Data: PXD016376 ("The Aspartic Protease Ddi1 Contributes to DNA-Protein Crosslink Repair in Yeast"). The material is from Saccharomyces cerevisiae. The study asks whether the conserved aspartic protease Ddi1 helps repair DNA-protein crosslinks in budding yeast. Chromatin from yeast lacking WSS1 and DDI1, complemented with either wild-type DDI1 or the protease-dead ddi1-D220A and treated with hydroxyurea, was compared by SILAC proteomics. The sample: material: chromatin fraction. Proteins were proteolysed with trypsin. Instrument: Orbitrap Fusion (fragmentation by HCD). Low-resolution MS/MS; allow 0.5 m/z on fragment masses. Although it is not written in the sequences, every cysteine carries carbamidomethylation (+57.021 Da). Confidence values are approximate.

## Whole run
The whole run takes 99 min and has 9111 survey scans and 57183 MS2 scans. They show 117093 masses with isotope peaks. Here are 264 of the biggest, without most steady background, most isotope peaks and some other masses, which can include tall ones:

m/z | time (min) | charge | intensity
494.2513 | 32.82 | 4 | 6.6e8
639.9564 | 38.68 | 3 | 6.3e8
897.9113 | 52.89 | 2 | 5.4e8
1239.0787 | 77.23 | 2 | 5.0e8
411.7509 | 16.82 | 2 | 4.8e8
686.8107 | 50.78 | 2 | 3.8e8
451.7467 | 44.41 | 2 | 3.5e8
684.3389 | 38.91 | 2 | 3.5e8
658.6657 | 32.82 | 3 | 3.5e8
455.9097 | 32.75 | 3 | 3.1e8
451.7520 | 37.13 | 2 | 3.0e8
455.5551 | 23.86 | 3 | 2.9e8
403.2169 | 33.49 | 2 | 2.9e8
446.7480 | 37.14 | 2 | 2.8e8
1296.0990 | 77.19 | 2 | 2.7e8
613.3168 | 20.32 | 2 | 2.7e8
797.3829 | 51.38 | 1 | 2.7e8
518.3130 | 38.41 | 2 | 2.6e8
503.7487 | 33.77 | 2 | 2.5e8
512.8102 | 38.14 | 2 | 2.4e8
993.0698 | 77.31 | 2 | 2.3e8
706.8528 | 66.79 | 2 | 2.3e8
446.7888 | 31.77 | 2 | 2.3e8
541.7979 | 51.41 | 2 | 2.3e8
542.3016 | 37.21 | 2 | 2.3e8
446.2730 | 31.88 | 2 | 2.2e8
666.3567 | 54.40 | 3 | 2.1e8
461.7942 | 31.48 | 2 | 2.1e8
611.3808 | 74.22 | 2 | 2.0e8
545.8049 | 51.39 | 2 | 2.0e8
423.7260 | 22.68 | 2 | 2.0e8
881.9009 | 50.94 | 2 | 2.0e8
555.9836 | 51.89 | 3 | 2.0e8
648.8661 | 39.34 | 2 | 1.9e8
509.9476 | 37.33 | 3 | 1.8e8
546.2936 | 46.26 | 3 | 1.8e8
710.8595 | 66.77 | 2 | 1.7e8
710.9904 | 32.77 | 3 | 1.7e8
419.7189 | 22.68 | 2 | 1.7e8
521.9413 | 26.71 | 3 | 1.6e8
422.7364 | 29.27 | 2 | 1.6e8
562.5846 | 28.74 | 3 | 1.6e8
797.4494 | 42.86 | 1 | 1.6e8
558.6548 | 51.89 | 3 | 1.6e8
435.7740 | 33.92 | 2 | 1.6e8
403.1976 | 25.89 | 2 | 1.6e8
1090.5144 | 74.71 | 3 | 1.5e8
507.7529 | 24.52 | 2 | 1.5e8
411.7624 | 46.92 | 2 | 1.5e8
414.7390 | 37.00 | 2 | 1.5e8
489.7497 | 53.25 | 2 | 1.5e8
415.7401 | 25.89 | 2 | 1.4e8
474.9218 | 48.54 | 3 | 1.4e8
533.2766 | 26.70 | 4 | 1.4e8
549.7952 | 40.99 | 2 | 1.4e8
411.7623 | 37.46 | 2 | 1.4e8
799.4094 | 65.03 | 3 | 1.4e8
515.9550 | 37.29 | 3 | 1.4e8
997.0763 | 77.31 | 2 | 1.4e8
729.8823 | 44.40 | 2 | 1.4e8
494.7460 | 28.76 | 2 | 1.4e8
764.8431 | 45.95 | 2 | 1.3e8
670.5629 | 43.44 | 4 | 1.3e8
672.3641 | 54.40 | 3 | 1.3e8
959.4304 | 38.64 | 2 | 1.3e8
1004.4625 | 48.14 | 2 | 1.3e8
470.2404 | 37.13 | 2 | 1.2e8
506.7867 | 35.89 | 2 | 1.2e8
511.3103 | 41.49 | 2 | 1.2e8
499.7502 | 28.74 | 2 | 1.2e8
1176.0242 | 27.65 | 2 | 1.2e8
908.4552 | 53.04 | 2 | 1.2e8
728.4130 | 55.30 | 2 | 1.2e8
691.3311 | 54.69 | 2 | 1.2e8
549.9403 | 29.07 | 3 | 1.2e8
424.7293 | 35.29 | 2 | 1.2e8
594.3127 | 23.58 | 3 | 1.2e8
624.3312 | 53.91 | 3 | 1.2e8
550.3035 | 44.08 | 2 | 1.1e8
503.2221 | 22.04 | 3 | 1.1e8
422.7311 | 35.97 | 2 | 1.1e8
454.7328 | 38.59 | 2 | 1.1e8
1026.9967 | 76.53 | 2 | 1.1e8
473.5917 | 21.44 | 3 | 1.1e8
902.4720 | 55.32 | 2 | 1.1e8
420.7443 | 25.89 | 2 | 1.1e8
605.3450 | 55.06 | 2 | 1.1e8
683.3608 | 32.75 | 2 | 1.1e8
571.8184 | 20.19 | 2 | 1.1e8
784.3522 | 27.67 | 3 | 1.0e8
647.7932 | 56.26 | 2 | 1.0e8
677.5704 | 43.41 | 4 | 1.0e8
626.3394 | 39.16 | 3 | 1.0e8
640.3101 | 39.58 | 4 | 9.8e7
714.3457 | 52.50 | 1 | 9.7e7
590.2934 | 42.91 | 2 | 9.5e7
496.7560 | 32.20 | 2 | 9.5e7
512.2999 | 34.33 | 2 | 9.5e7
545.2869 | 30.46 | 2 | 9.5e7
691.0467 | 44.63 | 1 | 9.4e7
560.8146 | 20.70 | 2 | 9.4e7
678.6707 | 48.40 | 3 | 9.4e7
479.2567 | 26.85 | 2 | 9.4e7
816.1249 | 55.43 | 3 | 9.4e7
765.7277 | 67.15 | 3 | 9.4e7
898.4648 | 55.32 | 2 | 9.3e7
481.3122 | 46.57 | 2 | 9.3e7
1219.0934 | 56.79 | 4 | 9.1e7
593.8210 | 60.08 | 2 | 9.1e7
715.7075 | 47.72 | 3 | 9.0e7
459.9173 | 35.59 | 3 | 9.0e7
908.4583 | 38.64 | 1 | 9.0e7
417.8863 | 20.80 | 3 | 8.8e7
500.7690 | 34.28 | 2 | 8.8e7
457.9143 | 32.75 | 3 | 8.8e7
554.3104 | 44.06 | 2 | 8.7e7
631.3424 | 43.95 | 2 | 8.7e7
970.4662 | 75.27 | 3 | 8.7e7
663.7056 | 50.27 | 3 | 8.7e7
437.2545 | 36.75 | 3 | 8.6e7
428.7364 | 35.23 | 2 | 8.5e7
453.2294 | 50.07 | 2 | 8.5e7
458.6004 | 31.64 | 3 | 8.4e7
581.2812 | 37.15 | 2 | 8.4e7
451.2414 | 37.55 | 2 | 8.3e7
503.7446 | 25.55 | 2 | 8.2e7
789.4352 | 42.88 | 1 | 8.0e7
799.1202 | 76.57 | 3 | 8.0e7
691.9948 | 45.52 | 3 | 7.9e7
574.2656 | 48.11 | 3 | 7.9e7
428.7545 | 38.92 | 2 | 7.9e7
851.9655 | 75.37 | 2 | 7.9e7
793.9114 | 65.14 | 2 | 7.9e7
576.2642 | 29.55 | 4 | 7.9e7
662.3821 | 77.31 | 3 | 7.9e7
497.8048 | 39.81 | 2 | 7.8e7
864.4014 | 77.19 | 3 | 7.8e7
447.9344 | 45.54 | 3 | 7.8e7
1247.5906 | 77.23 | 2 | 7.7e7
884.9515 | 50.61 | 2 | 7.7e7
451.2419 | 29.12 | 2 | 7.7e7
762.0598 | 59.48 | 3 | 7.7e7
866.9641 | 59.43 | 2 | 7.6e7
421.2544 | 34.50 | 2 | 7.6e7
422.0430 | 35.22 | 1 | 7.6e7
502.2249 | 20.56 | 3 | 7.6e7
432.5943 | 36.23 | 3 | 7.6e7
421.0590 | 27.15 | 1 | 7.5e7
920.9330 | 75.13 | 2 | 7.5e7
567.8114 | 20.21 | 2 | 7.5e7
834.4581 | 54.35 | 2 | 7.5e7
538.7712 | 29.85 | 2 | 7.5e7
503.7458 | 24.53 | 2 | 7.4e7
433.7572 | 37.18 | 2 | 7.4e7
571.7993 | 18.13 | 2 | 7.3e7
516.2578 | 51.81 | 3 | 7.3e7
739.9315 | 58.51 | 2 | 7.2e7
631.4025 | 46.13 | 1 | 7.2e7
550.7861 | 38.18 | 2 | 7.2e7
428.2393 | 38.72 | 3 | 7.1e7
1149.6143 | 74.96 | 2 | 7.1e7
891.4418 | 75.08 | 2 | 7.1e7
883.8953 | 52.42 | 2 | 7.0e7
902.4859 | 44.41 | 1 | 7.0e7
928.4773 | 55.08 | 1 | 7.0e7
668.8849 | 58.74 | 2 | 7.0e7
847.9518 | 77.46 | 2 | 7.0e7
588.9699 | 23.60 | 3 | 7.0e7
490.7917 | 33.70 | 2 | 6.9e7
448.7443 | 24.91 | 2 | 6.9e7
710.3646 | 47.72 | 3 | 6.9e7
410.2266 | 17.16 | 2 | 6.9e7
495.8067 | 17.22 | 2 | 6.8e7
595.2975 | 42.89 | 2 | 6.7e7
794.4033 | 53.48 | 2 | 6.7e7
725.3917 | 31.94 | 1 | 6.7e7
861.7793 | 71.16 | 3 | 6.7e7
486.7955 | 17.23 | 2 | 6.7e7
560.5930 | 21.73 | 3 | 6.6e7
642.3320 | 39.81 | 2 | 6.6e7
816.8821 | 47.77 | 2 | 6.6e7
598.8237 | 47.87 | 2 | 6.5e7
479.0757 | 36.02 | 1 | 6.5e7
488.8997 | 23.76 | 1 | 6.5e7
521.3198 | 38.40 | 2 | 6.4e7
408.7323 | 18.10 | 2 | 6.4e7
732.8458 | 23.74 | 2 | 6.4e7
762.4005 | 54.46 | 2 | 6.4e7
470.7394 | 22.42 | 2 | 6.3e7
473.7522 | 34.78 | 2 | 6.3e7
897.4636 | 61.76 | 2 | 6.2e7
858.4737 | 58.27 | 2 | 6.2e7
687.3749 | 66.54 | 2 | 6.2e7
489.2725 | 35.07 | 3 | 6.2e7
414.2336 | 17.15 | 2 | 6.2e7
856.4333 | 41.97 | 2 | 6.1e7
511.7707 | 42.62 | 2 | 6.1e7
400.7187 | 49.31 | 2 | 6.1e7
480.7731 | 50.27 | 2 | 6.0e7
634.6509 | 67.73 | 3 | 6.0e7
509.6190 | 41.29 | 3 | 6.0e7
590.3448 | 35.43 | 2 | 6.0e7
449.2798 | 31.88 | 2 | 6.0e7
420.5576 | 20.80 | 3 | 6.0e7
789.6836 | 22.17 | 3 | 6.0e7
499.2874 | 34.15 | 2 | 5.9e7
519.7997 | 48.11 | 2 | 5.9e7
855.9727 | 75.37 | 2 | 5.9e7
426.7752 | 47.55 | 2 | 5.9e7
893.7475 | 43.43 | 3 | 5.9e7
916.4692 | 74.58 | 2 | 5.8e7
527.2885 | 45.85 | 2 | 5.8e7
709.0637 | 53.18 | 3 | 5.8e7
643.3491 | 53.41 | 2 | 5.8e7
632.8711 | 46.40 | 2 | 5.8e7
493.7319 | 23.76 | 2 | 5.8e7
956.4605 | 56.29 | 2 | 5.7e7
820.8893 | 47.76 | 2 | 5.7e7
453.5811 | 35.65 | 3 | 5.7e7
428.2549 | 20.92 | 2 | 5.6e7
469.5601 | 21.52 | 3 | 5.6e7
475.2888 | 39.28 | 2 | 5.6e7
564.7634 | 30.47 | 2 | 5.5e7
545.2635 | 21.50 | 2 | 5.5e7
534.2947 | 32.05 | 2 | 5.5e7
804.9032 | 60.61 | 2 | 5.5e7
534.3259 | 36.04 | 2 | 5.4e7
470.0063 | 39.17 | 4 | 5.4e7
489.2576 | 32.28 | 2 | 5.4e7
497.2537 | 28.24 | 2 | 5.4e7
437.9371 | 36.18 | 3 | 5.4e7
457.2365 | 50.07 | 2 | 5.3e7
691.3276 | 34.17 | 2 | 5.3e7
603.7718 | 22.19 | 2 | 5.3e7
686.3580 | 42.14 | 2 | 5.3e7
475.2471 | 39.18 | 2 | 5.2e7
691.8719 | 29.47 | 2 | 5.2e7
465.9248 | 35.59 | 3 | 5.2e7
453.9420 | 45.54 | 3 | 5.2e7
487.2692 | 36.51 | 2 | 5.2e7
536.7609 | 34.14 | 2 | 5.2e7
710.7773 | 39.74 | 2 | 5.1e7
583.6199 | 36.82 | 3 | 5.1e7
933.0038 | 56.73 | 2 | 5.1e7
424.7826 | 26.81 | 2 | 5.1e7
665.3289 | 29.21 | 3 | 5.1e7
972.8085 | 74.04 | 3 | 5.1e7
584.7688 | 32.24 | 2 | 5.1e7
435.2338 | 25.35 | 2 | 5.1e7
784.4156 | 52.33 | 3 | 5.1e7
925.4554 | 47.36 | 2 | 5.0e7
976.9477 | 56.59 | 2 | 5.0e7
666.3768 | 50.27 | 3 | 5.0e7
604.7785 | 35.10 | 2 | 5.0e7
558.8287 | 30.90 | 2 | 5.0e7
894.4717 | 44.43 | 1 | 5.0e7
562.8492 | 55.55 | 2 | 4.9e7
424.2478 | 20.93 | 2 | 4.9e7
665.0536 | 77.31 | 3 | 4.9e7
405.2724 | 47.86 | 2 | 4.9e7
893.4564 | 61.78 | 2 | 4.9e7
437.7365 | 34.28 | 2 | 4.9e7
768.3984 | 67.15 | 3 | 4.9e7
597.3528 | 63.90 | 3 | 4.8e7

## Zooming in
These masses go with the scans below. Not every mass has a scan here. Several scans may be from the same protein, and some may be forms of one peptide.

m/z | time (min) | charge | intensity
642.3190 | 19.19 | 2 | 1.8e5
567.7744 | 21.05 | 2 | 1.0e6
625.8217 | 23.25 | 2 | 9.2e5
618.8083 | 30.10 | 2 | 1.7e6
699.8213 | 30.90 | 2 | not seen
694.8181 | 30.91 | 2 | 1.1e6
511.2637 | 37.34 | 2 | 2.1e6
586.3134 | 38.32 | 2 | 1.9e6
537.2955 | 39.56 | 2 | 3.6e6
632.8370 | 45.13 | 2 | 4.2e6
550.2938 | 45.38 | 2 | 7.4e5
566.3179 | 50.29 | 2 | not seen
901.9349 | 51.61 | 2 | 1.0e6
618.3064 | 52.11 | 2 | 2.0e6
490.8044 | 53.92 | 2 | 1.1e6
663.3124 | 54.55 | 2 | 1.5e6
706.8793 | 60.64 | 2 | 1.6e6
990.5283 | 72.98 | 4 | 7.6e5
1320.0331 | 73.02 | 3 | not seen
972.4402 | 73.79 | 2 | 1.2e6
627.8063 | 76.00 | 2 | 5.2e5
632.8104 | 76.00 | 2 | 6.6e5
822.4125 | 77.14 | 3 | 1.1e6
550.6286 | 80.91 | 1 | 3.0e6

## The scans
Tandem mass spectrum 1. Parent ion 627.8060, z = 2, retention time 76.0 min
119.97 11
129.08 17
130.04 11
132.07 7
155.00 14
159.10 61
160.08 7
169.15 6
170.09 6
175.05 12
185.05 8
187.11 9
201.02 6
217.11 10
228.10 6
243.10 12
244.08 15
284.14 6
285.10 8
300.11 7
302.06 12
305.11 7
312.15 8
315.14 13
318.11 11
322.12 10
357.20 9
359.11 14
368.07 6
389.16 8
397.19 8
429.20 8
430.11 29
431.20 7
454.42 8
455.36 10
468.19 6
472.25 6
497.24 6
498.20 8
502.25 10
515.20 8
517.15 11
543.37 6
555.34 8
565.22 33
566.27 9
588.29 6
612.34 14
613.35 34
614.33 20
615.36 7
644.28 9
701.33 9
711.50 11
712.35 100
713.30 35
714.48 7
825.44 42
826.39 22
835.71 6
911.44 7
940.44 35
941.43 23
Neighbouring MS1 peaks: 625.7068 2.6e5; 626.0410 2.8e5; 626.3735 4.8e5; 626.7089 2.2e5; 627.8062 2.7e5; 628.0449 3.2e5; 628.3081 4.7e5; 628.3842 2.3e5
Peak annotations: 119.97 [imm. F], 129.08 [b2], 159.10 [imm. W], 175.05 [y1], 305.11 [y2-NH3], 315.14 [b3], 322.12 [y2], 430.11 [b4], 431.20 [b4 iso1], 515.20 [a5], 543.37 [b5], 565.22 [y4], 566.27 [y4 iso1], 712.35 [y5], 713.30 [y5 iso1], 825.44 [y6], 826.39 [y6 iso1], 940.44 [y7], 941.43 [y7 iso1]
Best match: AGWDIFGWFR - almost certain
From: Small COPII coat GTPase SAR1 (SAR1, P20606)

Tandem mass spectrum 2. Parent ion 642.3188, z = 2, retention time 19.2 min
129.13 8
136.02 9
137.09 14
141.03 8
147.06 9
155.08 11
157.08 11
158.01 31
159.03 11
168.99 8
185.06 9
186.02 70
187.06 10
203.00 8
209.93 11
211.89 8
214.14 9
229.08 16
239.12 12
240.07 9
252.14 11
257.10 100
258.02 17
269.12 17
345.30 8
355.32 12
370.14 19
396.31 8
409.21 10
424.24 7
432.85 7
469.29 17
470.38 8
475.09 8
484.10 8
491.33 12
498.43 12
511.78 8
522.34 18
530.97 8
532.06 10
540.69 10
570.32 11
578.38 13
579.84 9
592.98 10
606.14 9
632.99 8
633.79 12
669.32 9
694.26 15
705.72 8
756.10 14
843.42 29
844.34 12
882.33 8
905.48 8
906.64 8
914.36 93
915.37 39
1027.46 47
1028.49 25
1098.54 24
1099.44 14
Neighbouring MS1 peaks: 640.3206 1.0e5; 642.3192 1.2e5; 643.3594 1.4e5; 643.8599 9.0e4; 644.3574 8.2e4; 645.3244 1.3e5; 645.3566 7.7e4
Peak annotations: 137.09 [y1-H2O], 155.08 [y1], 158.01 [a2], 168.99 [b2-NH3], 186.02 [b2], 229.08 [a3], 239.12 [b3-H2O], 252.14 [y2-NH3], 257.10 [b3], 269.12 [y2], 370.14 [b4], 424.24 [b5-NH3], 469.29 [y4], 669.32 [y6], 843.42 [y8], 844.34 [y8 iso1], 914.36 [y9], 915.37 [y9 iso1], 1027.46 [y10], 1028.49 [y10 iso1], 1098.54 [y11], 1099.44 [y11 iso1]
Best match: NAAIASSAEEANK(+8) - almost certain
From: F-actin-capping protein subunit beta (CAP2, P13517)

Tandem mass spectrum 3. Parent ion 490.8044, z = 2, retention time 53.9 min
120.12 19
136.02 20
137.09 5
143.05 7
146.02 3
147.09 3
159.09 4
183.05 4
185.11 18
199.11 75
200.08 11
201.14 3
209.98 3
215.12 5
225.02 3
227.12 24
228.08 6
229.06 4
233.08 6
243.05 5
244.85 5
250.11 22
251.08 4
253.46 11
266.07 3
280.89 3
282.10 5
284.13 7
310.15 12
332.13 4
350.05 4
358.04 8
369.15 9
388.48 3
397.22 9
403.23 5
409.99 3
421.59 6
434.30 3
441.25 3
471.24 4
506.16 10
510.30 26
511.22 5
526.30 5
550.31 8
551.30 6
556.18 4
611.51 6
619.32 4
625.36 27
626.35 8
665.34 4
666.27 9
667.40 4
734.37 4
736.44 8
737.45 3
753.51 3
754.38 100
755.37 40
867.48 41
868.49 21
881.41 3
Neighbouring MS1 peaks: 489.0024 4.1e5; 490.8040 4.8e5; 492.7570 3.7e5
Peak annotations: 185.11 [y1], 199.11 [a2], 227.12 [b2], 284.13 [y2], 397.22 [y3], 471.24 [b4], 510.30 [y4], 511.22 [y4 iso1], 625.36 [y5], 626.35 [y5 iso1], 736.44 [y6-H2O], 754.38 [y6], 755.37 [y6 iso1], 867.48 [y7], 868.49 [y7 iso1]
Best match: ILEDLLVR(+10) - almost certain
From: m7GpppN-mRNA hydrolase (DCP2, P53550)

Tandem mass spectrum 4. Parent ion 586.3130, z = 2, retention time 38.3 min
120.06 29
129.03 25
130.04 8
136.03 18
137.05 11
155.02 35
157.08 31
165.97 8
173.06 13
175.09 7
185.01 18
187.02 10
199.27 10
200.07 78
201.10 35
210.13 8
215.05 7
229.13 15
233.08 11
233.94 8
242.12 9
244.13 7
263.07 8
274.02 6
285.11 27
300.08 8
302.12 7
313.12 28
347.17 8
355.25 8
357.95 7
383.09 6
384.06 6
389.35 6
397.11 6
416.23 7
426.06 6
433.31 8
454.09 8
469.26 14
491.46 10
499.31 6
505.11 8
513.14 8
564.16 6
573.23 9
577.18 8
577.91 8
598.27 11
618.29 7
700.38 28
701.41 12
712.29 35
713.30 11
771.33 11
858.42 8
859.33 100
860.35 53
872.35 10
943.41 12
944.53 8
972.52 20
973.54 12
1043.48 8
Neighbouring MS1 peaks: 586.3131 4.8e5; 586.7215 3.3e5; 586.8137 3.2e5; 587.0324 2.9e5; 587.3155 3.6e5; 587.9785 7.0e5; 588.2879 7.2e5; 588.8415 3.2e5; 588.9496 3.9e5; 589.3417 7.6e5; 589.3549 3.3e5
Peak annotations: 120.06 [imm. F], 129.03 [b2], 155.02 [y1], 200.07 [b3], 242.12 [y2], 285.11 [a4], 313.12 [b4], 355.25 [y3], 469.26 [y4], 577.18 [parent-H2O^2+], 598.27 [y5], 712.29 [y6], 713.30 [y6 iso1], 859.33 [y7], 860.35 [y7 iso1], 972.52 [y8], 973.54 [y8 iso1], 1043.48 [y9]
Best match: GAAIFNENLSK(+8) - almost certain
From: m7GpppN-mRNA hydrolase (DCP2, P53550)

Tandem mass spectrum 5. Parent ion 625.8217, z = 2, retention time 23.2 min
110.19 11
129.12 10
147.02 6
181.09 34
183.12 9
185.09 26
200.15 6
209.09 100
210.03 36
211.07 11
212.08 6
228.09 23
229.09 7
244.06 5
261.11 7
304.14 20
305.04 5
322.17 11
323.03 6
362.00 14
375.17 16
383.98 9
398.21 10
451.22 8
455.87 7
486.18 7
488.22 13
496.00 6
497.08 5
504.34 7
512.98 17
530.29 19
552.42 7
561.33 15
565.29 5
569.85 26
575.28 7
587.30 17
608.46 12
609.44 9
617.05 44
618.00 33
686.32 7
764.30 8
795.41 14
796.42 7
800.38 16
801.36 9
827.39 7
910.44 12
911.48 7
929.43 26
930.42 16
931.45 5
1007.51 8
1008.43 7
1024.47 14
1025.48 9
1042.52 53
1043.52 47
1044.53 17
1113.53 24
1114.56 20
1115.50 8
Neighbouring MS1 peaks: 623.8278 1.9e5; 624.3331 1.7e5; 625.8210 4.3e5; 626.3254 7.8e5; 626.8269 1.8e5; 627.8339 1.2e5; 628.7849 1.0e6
Peak annotations: 181.09 [a2], 185.09 [y1], 209.09 [b2], 304.14 [b3-H2O], 322.17 [b3], 451.22 [b4], 486.18 [y4], 565.29 [b5], 587.30 [y5], 617.05 [parent-H2O^2+], 686.32 [y6], 800.38 [y7], 801.36 [y7 iso1], 929.43 [y8], 930.42 [y8 iso1], 1024.47 [y9-H2O], 1042.52 [y9], 1113.53 [y10], 1114.56 [y10 iso1]
Best match: HALENVTSVDR(+10) - almost certain
From: m7GpppN-mRNA hydrolase (DCP2, P53550)

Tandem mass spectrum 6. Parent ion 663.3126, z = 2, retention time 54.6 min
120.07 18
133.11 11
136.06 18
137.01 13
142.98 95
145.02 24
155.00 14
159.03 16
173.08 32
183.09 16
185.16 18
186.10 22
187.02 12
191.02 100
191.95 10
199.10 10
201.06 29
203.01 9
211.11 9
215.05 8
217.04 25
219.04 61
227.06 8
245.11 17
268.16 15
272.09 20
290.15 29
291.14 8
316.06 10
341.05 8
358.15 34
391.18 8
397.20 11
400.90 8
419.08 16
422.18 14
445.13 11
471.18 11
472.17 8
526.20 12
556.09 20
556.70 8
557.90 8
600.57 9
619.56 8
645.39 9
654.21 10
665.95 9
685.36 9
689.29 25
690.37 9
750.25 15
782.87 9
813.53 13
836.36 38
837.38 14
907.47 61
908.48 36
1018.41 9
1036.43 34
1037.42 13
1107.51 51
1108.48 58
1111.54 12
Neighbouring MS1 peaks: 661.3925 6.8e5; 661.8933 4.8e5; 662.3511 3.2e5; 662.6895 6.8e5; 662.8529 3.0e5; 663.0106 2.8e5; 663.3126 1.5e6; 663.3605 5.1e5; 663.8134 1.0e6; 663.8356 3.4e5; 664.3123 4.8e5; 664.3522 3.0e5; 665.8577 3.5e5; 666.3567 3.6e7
Peak annotations: 120.07 [imm. F], 136.06 [imm. Y], 155.00 [y1], 191.02 [a2], 201.06 [b2-H2O], 219.04 [b2], 268.16 [y2], 272.09 [b3-H2O], 290.15 [b3], 391.18 [a4], 397.20 [y3], 419.08 [b4], 526.20 [y4], 619.56 [y10^2+], 654.21 [parent-H2O^2+], 689.29 [y5], 690.37 [y5 iso1], 836.36 [y6], 837.38 [y6 iso1], 907.47 [y7], 908.48 [y7 iso1], 1018.41 [y8-H2O], 1036.43 [y8], 1037.42 [y8 iso1], 1107.51 [y9]
Best match: SMAEAFYEELK(+8) - almost certain
From: FACT complex subunit POB3 (POB3, Q04636)

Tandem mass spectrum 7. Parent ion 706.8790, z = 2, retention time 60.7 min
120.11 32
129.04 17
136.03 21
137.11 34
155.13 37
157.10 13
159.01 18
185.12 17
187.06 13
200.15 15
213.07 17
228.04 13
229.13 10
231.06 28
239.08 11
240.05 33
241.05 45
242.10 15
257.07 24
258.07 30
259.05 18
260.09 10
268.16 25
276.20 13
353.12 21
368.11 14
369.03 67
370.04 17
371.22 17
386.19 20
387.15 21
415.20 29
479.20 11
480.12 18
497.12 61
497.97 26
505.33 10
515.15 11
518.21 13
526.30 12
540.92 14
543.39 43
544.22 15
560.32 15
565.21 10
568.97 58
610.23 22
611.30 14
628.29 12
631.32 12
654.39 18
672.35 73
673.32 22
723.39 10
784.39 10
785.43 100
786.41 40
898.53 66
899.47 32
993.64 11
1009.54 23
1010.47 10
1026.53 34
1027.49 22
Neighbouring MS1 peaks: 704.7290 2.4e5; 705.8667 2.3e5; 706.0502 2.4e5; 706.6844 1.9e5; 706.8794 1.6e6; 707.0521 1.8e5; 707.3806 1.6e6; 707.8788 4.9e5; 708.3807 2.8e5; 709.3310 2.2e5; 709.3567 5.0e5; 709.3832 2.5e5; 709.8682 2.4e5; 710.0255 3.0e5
Peak annotations: 120.11 [imm. F], 137.11 [y1-H2O], 155.13 [y1], 231.06 [a2], 241.05 [b2-H2O], 259.05 [b2], 268.16 [y2], 369.03 [b3-H2O], 387.15 [b3], 415.20 [y3], 497.12 [b4-H2O], 497.97 [b4-H2O iso1], 515.15 [b4], 526.30 [y4-NH3], 543.39 [y4], 544.22 [y4 iso1], 610.23 [b5-H2O], 628.29 [b5], 654.39 [y5-H2O], 672.35 [y5], 673.32 [y5 iso1], 723.39 [b6-H2O], 785.43 [y6], 786.41 [y6 iso1], 898.53 [y7], 899.47 [y7 iso1], 1009.54 [y8-NH3], 1010.47 [y8-NH3 iso1], 1026.53 [y8], 1027.49 [y8 iso1]
Best match: EEQQLLEQFLK(+8) - almost certain
From: FACT complex subunit POB3 (POB3, Q04636)

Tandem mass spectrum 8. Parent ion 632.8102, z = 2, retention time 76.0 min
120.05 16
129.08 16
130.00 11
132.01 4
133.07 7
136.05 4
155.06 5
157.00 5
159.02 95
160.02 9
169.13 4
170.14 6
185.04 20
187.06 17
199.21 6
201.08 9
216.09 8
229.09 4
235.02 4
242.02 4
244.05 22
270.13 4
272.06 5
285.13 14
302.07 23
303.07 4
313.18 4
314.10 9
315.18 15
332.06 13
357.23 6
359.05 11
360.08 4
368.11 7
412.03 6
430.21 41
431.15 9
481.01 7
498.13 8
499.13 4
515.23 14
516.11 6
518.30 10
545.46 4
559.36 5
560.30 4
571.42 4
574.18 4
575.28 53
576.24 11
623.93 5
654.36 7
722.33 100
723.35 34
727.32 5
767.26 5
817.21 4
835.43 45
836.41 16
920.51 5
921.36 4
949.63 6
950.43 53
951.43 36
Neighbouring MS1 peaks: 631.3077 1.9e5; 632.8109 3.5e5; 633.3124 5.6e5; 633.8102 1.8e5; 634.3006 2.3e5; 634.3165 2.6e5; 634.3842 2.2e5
Relative to scan 1, the neutral mass is about 10.01 Da heavier. The peaks in common include that scan's b2, b3 and b4. Moved by the same mass: that scan's y1 to 185.04, y2 to 332.06, y4 to 575.28, y5 to 722.33, y6 to 835.43.
Peak annotations: 120.05 [imm. F], 129.08 [b2], 159.02 [imm. W], 185.04 [y1], 314.10 [y2-H2O], 315.18 [b3], 332.06 [y2], 430.21 [b4], 431.15 [b4 iso1], 515.23 [a5], 518.30 [y3], 575.28 [y4], 576.24 [y4 iso1], 623.93 [parent-H2O^2+], 722.33 [y5], 723.35 [y5 iso1], 835.43 [y6], 836.41 [y6 iso1], 950.43 [y7], 951.43 [y7 iso1]
Best match: AGWDIFGWFR(+10) - almost certain
From: Small COPII coat GTPase SAR1 (SAR1, P20606)

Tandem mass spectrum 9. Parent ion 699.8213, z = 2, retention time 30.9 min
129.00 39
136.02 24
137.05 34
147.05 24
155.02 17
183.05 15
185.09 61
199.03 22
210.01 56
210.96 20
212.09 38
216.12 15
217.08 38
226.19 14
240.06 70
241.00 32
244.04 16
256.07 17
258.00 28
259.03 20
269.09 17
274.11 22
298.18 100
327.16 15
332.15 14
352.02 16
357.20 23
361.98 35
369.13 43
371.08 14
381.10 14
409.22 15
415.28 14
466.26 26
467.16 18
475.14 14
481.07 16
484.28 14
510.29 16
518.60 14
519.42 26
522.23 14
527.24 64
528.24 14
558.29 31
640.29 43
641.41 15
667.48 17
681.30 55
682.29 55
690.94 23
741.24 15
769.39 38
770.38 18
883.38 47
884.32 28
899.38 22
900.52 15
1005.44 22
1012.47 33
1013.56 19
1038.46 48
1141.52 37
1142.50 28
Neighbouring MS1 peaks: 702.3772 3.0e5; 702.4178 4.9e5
Peak annotations: 185.09 [y1], 240.06 [b2-H2O], 258.00 [b2], 298.18 [y2], 369.13 [b3-H2O], 510.29 [y4-NH3], 527.24 [y4], 528.24 [y4 iso1], 640.29 [y5], 641.41 [y5 iso1], 690.94 [parent-H2O^2+], 741.24 [b6-H2O], 769.39 [y6], 770.38 [y6 iso1], 883.38 [y7], 884.32 [y7 iso1], 1012.47 [y8], 1013.56 [y8 iso1], 1141.52 [y9], 1142.50 [y9 iso1]
Best match: EQEENEINDIR(+10) - almost certain
From: Fe-S cluster assembly protein DRE2 (DRE2, P36152)

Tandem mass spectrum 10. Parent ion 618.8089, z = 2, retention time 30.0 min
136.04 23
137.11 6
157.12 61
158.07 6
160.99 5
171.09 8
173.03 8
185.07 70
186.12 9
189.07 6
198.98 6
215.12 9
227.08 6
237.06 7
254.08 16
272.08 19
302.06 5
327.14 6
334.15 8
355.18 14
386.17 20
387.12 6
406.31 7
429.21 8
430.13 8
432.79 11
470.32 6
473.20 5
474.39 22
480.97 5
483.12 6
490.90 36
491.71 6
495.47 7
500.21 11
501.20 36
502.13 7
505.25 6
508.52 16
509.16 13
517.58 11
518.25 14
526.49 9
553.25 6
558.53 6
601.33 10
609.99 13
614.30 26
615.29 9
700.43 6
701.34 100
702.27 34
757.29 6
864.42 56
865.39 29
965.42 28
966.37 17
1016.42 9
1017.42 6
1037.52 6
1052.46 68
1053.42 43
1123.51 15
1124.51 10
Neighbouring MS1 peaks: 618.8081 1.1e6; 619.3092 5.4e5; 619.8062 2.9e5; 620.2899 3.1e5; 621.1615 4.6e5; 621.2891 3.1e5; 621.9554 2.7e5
Peak annotations: 136.04 [imm. Y], 157.12 [a2], 185.07 [y1 or b2], 254.08 [b3-H2O or y2-H2O], 272.08 [y2 or b3], 355.18 [b4-H2O], 386.17 [y3], 387.12 [y3 iso1], 432.79 [y7^2+], 474.39 [y8-H2O^2+], 501.20 [y4], 502.13 [y4 iso1], 518.25 [b5-H2O], 553.25 [y10-H2O^2+], 609.99 [parent-H2O^2+], 614.30 [y5], 615.29 [y5 iso1], 701.34 [y6], 702.27 [y6 iso1], 864.42 [y7], 865.39 [y7 iso1], 965.42 [y8 or b9], 1052.46 [y9], 1053.42 [y9 iso1], 1123.51 [y10], 1124.51 [y10 iso1]
Best match: LASTYSIDNSR(+10) - almost certain
From: Protein SUR7 (SUR7, P54003)

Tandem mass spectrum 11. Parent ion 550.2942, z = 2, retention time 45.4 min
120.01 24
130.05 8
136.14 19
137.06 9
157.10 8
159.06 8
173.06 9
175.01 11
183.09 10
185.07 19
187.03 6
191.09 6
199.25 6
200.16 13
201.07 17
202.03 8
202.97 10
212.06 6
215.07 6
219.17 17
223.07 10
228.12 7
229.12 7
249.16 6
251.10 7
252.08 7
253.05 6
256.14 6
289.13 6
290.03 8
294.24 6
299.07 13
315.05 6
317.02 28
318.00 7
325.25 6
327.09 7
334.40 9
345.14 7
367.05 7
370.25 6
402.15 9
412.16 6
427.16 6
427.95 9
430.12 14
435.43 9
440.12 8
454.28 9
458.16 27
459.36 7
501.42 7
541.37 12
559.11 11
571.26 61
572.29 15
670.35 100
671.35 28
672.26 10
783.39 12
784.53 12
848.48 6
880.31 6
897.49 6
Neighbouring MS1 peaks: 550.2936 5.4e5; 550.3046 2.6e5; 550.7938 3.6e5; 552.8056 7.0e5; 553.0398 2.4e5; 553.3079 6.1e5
Peak annotations: 175.01 [a2], 185.07 [y1], 202.97 [b2], 289.13 [a3], 299.07 [b3-H2O], 317.02 [b3], 327.09 [y2-H2O], 345.14 [y2], 402.15 [a4], 412.16 [b4-H2O], 430.12 [b4], 440.12 [y3-H2O], 458.16 [y3], 459.36 [y3 iso1], 541.37 [parent-H2O^2+], 571.26 [y4], 572.29 [y4 iso1], 670.35 [y5], 671.35 [y5 iso1], 783.39 [y6], 897.49 [y7]
Best match: DSNIVILCR(+10) - almost certain
From: Adenylyltransferase and sulfurtransferase UBA4 (UBA4, P38820)

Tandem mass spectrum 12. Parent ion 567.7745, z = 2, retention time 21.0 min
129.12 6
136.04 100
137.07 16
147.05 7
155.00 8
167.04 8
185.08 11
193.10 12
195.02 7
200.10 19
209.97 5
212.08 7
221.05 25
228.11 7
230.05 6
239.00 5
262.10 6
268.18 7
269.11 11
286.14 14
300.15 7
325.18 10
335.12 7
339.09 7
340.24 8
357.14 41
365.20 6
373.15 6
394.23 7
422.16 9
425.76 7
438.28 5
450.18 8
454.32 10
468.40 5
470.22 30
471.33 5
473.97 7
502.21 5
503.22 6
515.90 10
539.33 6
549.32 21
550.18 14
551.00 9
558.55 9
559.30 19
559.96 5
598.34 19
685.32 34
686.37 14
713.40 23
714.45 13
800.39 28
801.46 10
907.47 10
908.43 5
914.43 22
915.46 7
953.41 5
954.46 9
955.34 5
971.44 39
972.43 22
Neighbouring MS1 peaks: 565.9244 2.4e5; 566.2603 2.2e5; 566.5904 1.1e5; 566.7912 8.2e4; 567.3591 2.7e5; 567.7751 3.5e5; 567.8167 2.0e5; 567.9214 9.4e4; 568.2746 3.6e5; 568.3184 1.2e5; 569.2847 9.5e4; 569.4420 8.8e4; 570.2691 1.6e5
Peak annotations: 167.04 [y1-H2O], 185.08 [y1], 193.10 [a2], 221.05 [b2], 268.18 [y2-H2O], 269.11 [y2-NH3], 286.14 [y2], 335.12 [b3], 339.09 [y3-H2O], 340.24 [y3-NH3], 357.14 [y3], 422.16 [a4], 450.18 [b4], 470.22 [y4], 471.33 [y4 iso1], 558.55 [parent-H2O^2+], 598.34 [y5], 685.32 [y6], 686.37 [y6 iso1], 800.39 [y7], 801.46 [y7 iso1], 914.43 [y8], 915.46 [y8 iso1], 953.41 [y9-H2O], 954.46 [y9-NH3], 955.34 [y9-NH3 iso1], 971.44 [y9], 972.43 [y9 iso1]
Best match: YGNDSQLATR(+10) - almost certain
From: Adenylyltransferase and sulfurtransferase UBA4 (UBA4, P38820)

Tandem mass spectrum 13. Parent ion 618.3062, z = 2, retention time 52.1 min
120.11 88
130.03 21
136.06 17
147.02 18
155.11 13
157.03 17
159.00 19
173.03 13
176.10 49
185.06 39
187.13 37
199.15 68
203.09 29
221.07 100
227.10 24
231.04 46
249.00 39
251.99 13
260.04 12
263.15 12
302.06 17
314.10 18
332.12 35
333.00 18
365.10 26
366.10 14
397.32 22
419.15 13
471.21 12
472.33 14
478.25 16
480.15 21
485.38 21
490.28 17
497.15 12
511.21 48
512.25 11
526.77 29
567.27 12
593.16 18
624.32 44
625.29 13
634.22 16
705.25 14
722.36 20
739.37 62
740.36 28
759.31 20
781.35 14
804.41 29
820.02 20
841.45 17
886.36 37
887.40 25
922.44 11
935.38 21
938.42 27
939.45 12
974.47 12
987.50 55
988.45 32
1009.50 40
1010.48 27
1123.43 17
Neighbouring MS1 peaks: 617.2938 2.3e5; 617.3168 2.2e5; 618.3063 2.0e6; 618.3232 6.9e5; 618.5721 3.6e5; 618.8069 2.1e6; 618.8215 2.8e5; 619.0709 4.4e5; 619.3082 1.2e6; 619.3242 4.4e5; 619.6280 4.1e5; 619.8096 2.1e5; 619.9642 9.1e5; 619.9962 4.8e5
Peak annotations: 130.03 [y1-NH3], 147.02 [y1], 221.07 [a2], 231.04 [b2-H2O], 249.00 [b2], 260.04 [y2], 332.12 [b3-H2O], 397.32 [y3], 497.15 [b4], 511.21 [y5], 512.25 [y5 iso1], 624.32 [y6], 625.29 [y6 iso1], 722.36 [y7-NH3], 739.37 [y7], 740.36 [y7 iso1], 886.36 [y8], 887.40 [y8 iso1], 987.50 [y9], 988.45 [y9 iso1]
Best match: FTTFDLGGHIQ - almost certain
From: Small COPII coat GTPase SAR1 (SAR1, P20606)

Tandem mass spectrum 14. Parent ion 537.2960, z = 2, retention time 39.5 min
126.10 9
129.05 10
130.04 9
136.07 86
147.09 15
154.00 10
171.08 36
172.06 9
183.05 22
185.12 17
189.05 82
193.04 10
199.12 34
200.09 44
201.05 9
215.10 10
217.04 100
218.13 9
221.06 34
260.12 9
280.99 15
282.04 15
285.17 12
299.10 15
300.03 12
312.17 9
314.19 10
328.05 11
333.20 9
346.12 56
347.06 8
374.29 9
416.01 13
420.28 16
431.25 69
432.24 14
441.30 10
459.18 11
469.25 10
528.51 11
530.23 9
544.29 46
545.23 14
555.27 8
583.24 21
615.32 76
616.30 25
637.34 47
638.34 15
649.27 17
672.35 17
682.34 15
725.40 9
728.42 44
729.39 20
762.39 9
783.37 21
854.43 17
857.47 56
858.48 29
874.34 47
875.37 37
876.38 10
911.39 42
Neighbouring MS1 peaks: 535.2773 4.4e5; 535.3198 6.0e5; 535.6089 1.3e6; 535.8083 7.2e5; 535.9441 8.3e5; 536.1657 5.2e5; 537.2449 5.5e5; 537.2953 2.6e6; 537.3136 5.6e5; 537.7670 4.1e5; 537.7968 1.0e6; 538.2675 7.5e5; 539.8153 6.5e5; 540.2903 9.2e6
Peak annotations: 129.05 [y1-H2O], 147.09 [y1], 189.05 [a2], 199.12 [b2-H2O], 217.04 [b2], 260.12 [y2], 328.05 [b3-H2O], 346.12 [b3], 374.29 [y3], 431.25 [y4], 432.24 [y4 iso1], 459.18 [b4], 528.51 [parent-H2O^2+], 530.23 [b5], 544.29 [y5], 545.23 [y5 iso1], 615.32 [y6], 616.30 [y6 iso1], 672.35 [a7], 682.34 [b7-H2O], 728.42 [y7], 729.39 [y7 iso1], 857.47 [y8], 858.48 [y8 iso1]
Best match: SEELAIGNIK - almost certain
From: Small COPII coat GTPase SAR1 (SAR1, P20606)

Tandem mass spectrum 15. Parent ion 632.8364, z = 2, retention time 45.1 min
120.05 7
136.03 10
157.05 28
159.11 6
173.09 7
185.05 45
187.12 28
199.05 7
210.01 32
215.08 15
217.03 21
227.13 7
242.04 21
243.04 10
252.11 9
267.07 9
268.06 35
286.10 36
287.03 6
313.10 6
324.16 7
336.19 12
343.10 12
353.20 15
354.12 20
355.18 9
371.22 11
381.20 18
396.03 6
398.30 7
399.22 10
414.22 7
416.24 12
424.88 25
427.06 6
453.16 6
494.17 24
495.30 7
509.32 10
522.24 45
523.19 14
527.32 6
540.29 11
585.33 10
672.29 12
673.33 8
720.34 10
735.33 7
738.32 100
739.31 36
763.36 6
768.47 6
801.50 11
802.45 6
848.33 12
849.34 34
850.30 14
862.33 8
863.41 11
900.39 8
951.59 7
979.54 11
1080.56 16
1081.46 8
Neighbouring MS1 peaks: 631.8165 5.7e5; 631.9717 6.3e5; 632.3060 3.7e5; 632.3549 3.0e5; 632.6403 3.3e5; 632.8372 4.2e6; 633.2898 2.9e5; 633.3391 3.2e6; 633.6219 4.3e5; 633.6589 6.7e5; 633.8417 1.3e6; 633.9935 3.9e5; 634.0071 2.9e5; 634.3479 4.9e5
Peak annotations: 120.05 [y1], 157.05 [a2], 159.11 [imm. W], 185.05 [b2], 199.05 [y2-H2O], 217.03 [y2], 268.06 [b3-H2O], 286.10 [b3], 336.19 [y3-H2O], 354.12 [y3], 371.22 [a4], 381.20 [b4-H2O], 399.22 [b4], 509.32 [b5-H2O], 522.24 [y4-H2O], 523.19 [y4-H2O iso1], 527.32 [b5], 540.29 [y4], 720.34 [y6-H2O], 738.32 [y6], 739.31 [y6 iso1], 848.33 [y7-H2O], 849.34 [y7-NH3], 850.30 [y7-NH3 iso1], 979.54 [y8], 1080.56 [y9], 1081.46 [y9 iso1]
Best match: LATLQPTWHPT - almost certain
From: Small COPII coat GTPase SAR1 (SAR1, P20606)

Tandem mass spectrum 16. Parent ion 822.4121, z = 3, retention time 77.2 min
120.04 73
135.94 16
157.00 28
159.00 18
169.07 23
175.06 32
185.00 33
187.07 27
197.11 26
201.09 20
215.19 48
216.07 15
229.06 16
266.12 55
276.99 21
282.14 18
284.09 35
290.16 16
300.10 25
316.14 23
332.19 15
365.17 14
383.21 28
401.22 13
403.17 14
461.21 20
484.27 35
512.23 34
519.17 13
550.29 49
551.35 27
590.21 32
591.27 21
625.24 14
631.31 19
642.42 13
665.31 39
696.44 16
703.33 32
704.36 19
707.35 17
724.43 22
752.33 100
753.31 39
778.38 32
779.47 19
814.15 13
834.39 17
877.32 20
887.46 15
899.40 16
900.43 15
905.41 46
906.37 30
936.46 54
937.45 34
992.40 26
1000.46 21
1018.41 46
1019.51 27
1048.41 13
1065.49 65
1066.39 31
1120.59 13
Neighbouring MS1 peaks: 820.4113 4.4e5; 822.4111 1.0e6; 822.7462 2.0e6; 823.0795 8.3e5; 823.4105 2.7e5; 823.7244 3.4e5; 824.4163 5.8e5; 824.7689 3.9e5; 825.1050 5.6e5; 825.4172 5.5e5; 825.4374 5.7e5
Peak annotations: 120.04 [imm. F], 159.00 [a2], 169.07 [b2-H2O], 185.00 [y1], 187.07 [b2], 282.14 [y2], 300.10 [b3], 316.14 [y5^2+], 365.17 [y3-H2O], 383.21 [y3], 484.27 [y4], 631.31 [y5], 778.38 [y6], 779.47 [y6 iso1], 877.32 [y7 or y15^2+], 899.40 [b10], 905.41 [y16^2+], 992.40 [y8], 1120.59 [y9]
Best match: ADIGEVAGDAIVSFQDVFFTTPR(+10) - almost certain
From: FACT complex subunit POB3 (POB3, Q04636)

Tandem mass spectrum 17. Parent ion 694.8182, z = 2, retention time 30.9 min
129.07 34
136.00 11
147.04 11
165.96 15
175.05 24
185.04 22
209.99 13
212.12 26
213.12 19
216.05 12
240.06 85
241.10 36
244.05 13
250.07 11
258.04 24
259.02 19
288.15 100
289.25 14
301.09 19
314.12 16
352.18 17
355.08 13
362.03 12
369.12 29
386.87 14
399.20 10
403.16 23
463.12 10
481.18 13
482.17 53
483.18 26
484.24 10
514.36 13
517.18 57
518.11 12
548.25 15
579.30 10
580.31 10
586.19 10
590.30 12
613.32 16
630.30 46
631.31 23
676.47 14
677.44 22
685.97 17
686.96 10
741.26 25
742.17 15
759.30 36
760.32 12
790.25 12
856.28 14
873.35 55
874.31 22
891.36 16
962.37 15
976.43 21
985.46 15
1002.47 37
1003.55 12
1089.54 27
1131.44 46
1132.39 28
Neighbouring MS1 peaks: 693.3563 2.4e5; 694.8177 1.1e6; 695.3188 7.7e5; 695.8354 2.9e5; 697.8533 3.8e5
Against scan 9, this peptide measures about 10.01 Da lighter. Shared peaks include that scan's b2. Moved by the same mass: that scan's y1 to 175.05, y2 to 288.15, y4 to 517.18, y5 to 630.30, y6 to 759.30.
Peak annotations: 175.05 [y1], 240.06 [b2-H2O], 258.04 [b2], 288.15 [y2], 369.12 [b3-H2O], 403.16 [y3], 517.18 [y4], 518.11 [y4 iso1], 630.30 [y5], 631.31 [y5 iso1], 685.97 [parent-H2O^2+], 741.26 [b6-H2O or y6-H2O], 759.30 [y6], 760.32 [y6 iso1], 873.35 [y7], 874.31 [y7 iso1], 1002.47 [y8], 1003.55 [y8 iso1], 1131.44 [y9], 1132.39 [y9 iso1]
Best match: EQEENEINDIR - almost certain
From: Fe-S cluster assembly protein DRE2 (DRE2, P36152)

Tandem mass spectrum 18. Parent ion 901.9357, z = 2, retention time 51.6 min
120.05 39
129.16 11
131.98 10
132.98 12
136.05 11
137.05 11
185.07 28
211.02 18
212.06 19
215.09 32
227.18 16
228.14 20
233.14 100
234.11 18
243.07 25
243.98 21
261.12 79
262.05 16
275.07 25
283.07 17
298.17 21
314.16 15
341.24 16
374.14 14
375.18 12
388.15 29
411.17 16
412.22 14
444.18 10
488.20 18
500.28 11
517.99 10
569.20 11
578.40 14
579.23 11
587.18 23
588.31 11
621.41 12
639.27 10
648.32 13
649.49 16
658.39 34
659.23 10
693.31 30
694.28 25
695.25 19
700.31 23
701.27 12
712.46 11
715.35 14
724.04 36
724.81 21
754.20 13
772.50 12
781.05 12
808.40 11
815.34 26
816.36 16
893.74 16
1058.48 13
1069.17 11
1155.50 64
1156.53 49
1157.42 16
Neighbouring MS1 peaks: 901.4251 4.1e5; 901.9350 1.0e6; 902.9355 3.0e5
Peak annotations: 185.07 [y1], 233.14 [a2], 243.07 [b2-H2O], 261.12 [b2], 314.16 [y2], 374.14 [b3], 488.20 [b4], 500.28 [y4], 569.20 [y5-H2O or y10-H2O^2+], 578.40 [y10^2+], 587.18 [y5], 588.31 [y5 iso1], 648.32 [b5], 658.39 [y11^2+], 700.31 [y6], 701.27 [y6 iso1], 715.35 [y12^2+], 815.34 [y7], 816.36 [y7 iso1], 1058.48 [y9], 1155.50 [y10], 1156.53 [y10 iso1]
Best match: FIINCPNEDLSSVER(+10) - almost certain
From: m7GpppN-mRNA hydrolase (DCP2, P53550)

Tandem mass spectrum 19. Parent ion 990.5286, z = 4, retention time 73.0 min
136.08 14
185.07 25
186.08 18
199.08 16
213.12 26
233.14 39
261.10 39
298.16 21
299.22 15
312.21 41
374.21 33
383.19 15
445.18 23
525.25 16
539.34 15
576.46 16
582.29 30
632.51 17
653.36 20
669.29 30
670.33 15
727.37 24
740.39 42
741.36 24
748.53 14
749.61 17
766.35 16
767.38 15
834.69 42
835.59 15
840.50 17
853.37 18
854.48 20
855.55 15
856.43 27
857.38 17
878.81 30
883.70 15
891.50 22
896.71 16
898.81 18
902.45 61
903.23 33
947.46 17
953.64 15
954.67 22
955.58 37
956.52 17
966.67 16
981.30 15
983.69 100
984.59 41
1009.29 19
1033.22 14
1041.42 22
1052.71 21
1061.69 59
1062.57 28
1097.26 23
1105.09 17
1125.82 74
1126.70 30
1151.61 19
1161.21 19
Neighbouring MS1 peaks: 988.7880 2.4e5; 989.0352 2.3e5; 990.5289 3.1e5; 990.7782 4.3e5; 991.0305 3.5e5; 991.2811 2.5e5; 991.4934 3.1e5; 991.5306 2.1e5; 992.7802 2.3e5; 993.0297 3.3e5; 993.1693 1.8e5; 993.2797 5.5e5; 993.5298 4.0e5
Peak annotations: 136.08 [imm. Y], 185.07 [a2], 213.12 [b2], 312.21 [y2 or b3], 539.34 [y4 or b6], 653.36 [b8], 727.37 [y6], 748.53 [b9-H2O], 749.61 [y13^2+], 766.35 [b9], 834.69 [y15^2+], 856.43 [y7], 857.38 [y7 iso1], 947.46 [b21^2+], 955.58 [y8], 956.52 [y8 iso1], 983.69 [y18^2+ or b11], 1033.22 [y19^2+], 1061.69 [y20^2+], 1097.26 [y21^2+], 1125.82 [y22^2+], 1151.61 [b13], 1161.21 [y23^2+]
Best match: VLVVGAGGLGCPALPYLAGAGVGQIGIVDNDVVETSNLHR picked at isotope +1 - highly likely
From: Adenylyltransferase and sulfurtransferase UBA4 (UBA4, P38820)

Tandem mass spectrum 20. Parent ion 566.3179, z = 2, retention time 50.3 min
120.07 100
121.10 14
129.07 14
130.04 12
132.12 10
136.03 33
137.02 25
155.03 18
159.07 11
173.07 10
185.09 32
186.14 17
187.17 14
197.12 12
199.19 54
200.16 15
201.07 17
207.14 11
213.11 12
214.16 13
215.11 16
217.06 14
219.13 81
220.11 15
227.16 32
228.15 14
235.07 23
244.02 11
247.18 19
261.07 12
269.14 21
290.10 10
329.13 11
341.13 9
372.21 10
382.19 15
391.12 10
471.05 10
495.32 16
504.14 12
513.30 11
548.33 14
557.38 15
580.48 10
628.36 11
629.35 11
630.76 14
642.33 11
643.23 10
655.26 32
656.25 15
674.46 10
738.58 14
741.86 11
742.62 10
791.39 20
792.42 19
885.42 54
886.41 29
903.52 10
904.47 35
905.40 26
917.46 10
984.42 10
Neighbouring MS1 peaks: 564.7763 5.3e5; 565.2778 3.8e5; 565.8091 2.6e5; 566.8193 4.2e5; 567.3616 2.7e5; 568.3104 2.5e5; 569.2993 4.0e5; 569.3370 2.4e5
Peak annotations: 155.03 [y1], 219.13 [a2], 247.18 [b2], 269.14 [y2], 382.19 [y3], 495.32 [y4], 557.38 [parent-H2O^2+], 642.33 [y5], 885.42 [y7], 886.41 [y7 iso1], 984.42 [y8]
Best match: FVDQFLINK(+8) - almost certain
From: Fe-S cluster assembly protein DRE2 (DRE2, P36152)

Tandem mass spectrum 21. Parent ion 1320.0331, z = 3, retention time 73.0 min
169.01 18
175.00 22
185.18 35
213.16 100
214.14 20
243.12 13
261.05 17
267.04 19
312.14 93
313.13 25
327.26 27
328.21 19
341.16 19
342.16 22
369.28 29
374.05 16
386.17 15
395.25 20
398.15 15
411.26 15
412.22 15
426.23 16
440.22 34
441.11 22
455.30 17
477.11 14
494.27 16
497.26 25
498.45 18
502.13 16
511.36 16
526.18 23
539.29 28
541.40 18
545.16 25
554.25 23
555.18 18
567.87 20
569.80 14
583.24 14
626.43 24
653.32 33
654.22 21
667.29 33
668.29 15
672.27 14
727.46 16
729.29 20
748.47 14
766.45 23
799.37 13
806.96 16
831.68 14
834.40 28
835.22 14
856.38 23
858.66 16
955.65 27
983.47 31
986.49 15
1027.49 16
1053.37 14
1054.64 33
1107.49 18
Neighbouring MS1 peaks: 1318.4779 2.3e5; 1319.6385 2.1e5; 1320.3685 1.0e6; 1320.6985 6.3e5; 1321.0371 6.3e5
Peak annotations: 175.00 [y1], 185.18 [a2], 213.16 [b2], 312.14 [y2], 411.26 [b4], 511.36 [a6], 539.29 [y4 or b6], 626.43 [y5], 653.32 [b8], 727.46 [y6], 748.47 [b9-H2O], 766.45 [b9], 834.40 [y15^2+], 856.38 [y7], 983.47 [b11], 1054.64 [y9]
Best match: VLVVGAGGLGCPALPYLAGAGVGQIGIVDNDVVETSNLHR - highly likely
From: Adenylyltransferase and sulfurtransferase UBA4 (UBA4, P38820)

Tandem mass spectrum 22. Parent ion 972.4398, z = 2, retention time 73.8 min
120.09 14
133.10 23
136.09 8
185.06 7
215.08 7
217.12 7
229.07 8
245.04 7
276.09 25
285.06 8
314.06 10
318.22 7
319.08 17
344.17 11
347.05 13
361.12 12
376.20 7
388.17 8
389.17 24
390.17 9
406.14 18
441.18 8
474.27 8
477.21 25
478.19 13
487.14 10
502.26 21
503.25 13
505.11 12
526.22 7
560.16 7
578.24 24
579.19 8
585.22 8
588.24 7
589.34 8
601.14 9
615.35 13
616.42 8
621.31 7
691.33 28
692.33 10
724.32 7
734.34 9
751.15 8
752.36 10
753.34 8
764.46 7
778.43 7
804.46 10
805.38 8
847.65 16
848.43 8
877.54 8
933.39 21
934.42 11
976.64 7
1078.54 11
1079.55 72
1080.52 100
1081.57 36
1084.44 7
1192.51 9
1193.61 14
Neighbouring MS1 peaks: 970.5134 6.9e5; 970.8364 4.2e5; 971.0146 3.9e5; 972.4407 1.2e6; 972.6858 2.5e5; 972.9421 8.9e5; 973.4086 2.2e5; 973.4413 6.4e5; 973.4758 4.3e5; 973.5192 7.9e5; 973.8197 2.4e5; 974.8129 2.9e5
Peak annotations: 120.09 [imm. F], 245.04 [y2-NH3], 319.08 [b3], 376.20 [b4], 388.17 [y4-H2O], 389.17 [y4-NH3], 406.14 [y4], 477.21 [y5], 487.14 [b5-H2O], 505.11 [b5], 560.16 [y6-H2O], 578.24 [y6], 579.19 [y6 iso1], 691.33 [y7], 692.33 [y7 iso1], 751.15 [b7], 804.46 [y8], 933.39 [y9], 934.42 [y9 iso1], 1080.52 [y10], 1081.57 [y10 iso1], 1193.61 [y11]
Best match: TGCGEMDLFEILTAGSDK - almost certain
From: Probable circularly permuted 1,3-beta-glucanase TOS1 (TOS1, P38288)

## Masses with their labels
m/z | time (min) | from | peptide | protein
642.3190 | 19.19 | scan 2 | NAAIASSAEEANK(+8) | CAP2
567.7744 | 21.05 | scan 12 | YGNDSQLATR(+10) | UBA4
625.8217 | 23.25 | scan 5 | HALENVTSVDR(+10) | DCP2
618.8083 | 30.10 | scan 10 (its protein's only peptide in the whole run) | LASTYSIDNSR(+10) | SUR7 (rests on one peptide)
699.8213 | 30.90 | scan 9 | EQEENEINDIR(+10) | DRE2
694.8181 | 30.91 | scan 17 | EQEENEINDIR | DRE2
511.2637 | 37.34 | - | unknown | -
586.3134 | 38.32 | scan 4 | GAAIFNENLSK(+8) | DCP2
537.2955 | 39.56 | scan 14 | SEELAIGNIK | SAR1
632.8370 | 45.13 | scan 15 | LATLQPTWHPT | SAR1
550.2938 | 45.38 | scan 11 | DSNIVILCR(+10) | UBA4
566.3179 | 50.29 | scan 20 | FVDQFLINK(+8) | DRE2
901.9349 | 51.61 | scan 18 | FIINCPNEDLSSVER(+10) | DCP2
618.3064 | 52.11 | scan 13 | FTTFDLGGHIQ | SAR1
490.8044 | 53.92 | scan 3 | ILEDLLVR(+10) | DCP2
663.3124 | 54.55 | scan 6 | SMAEAFYEELK(+8) | POB3
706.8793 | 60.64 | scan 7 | EEQQLLEQFLK(+8) | POB3
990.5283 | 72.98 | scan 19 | VLVVGAGGLGCPALPYLAGAGVGQIGIVDNDVVETSNLHR picked at isotope +1 | UBA4
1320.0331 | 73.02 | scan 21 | VLVVGAGGLGCPALPYLAGAGVGQIGIVDNDVVETSNLHR | UBA4
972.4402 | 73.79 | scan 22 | TGCGEMDLFEILTAGSDK | TOS1
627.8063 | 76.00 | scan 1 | AGWDIFGWFR | SAR1
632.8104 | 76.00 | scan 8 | AGWDIFGWFR(+10) | SAR1
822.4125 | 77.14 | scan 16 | ADIGEVAGDAIVSFQDVFFTTPR(+10) | POB3
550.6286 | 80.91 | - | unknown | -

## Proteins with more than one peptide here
- Scans 1, 8, 13, 14 and 15: 4 peptides of Small COPII coat GTPase SAR1 (SAR1, P20606). These scans cover residues 2-11 and 48-79 of its 190 residues.
- Scans 3, 4, 5 and 18: 4 peptides of m7GpppN-mRNA hydrolase (DCP2, P53550). These scans cover residues 7-40 and 107-117 of its 970 residues.
- Scans 6, 7 and 16: 3 peptides of FACT complex subunit POB3 (POB3, Q04636). These scans cover residues 219-229, 232-254 and 456-466 of its 552 residues.
- Scans 9, 17 and 20: 2 peptides of Fe-S cluster assembly protein DRE2 (DRE2, P36152). These scans cover residues 36-44 and 272-282 of its 348 residues.
- Scans 11, 12, 19 and 21: 3 peptides of Adenylyltransferase and sulfurtransferase UBA4 (UBA4, P38820). These scans cover residues 70-109 and 390-408 of its 440 residues.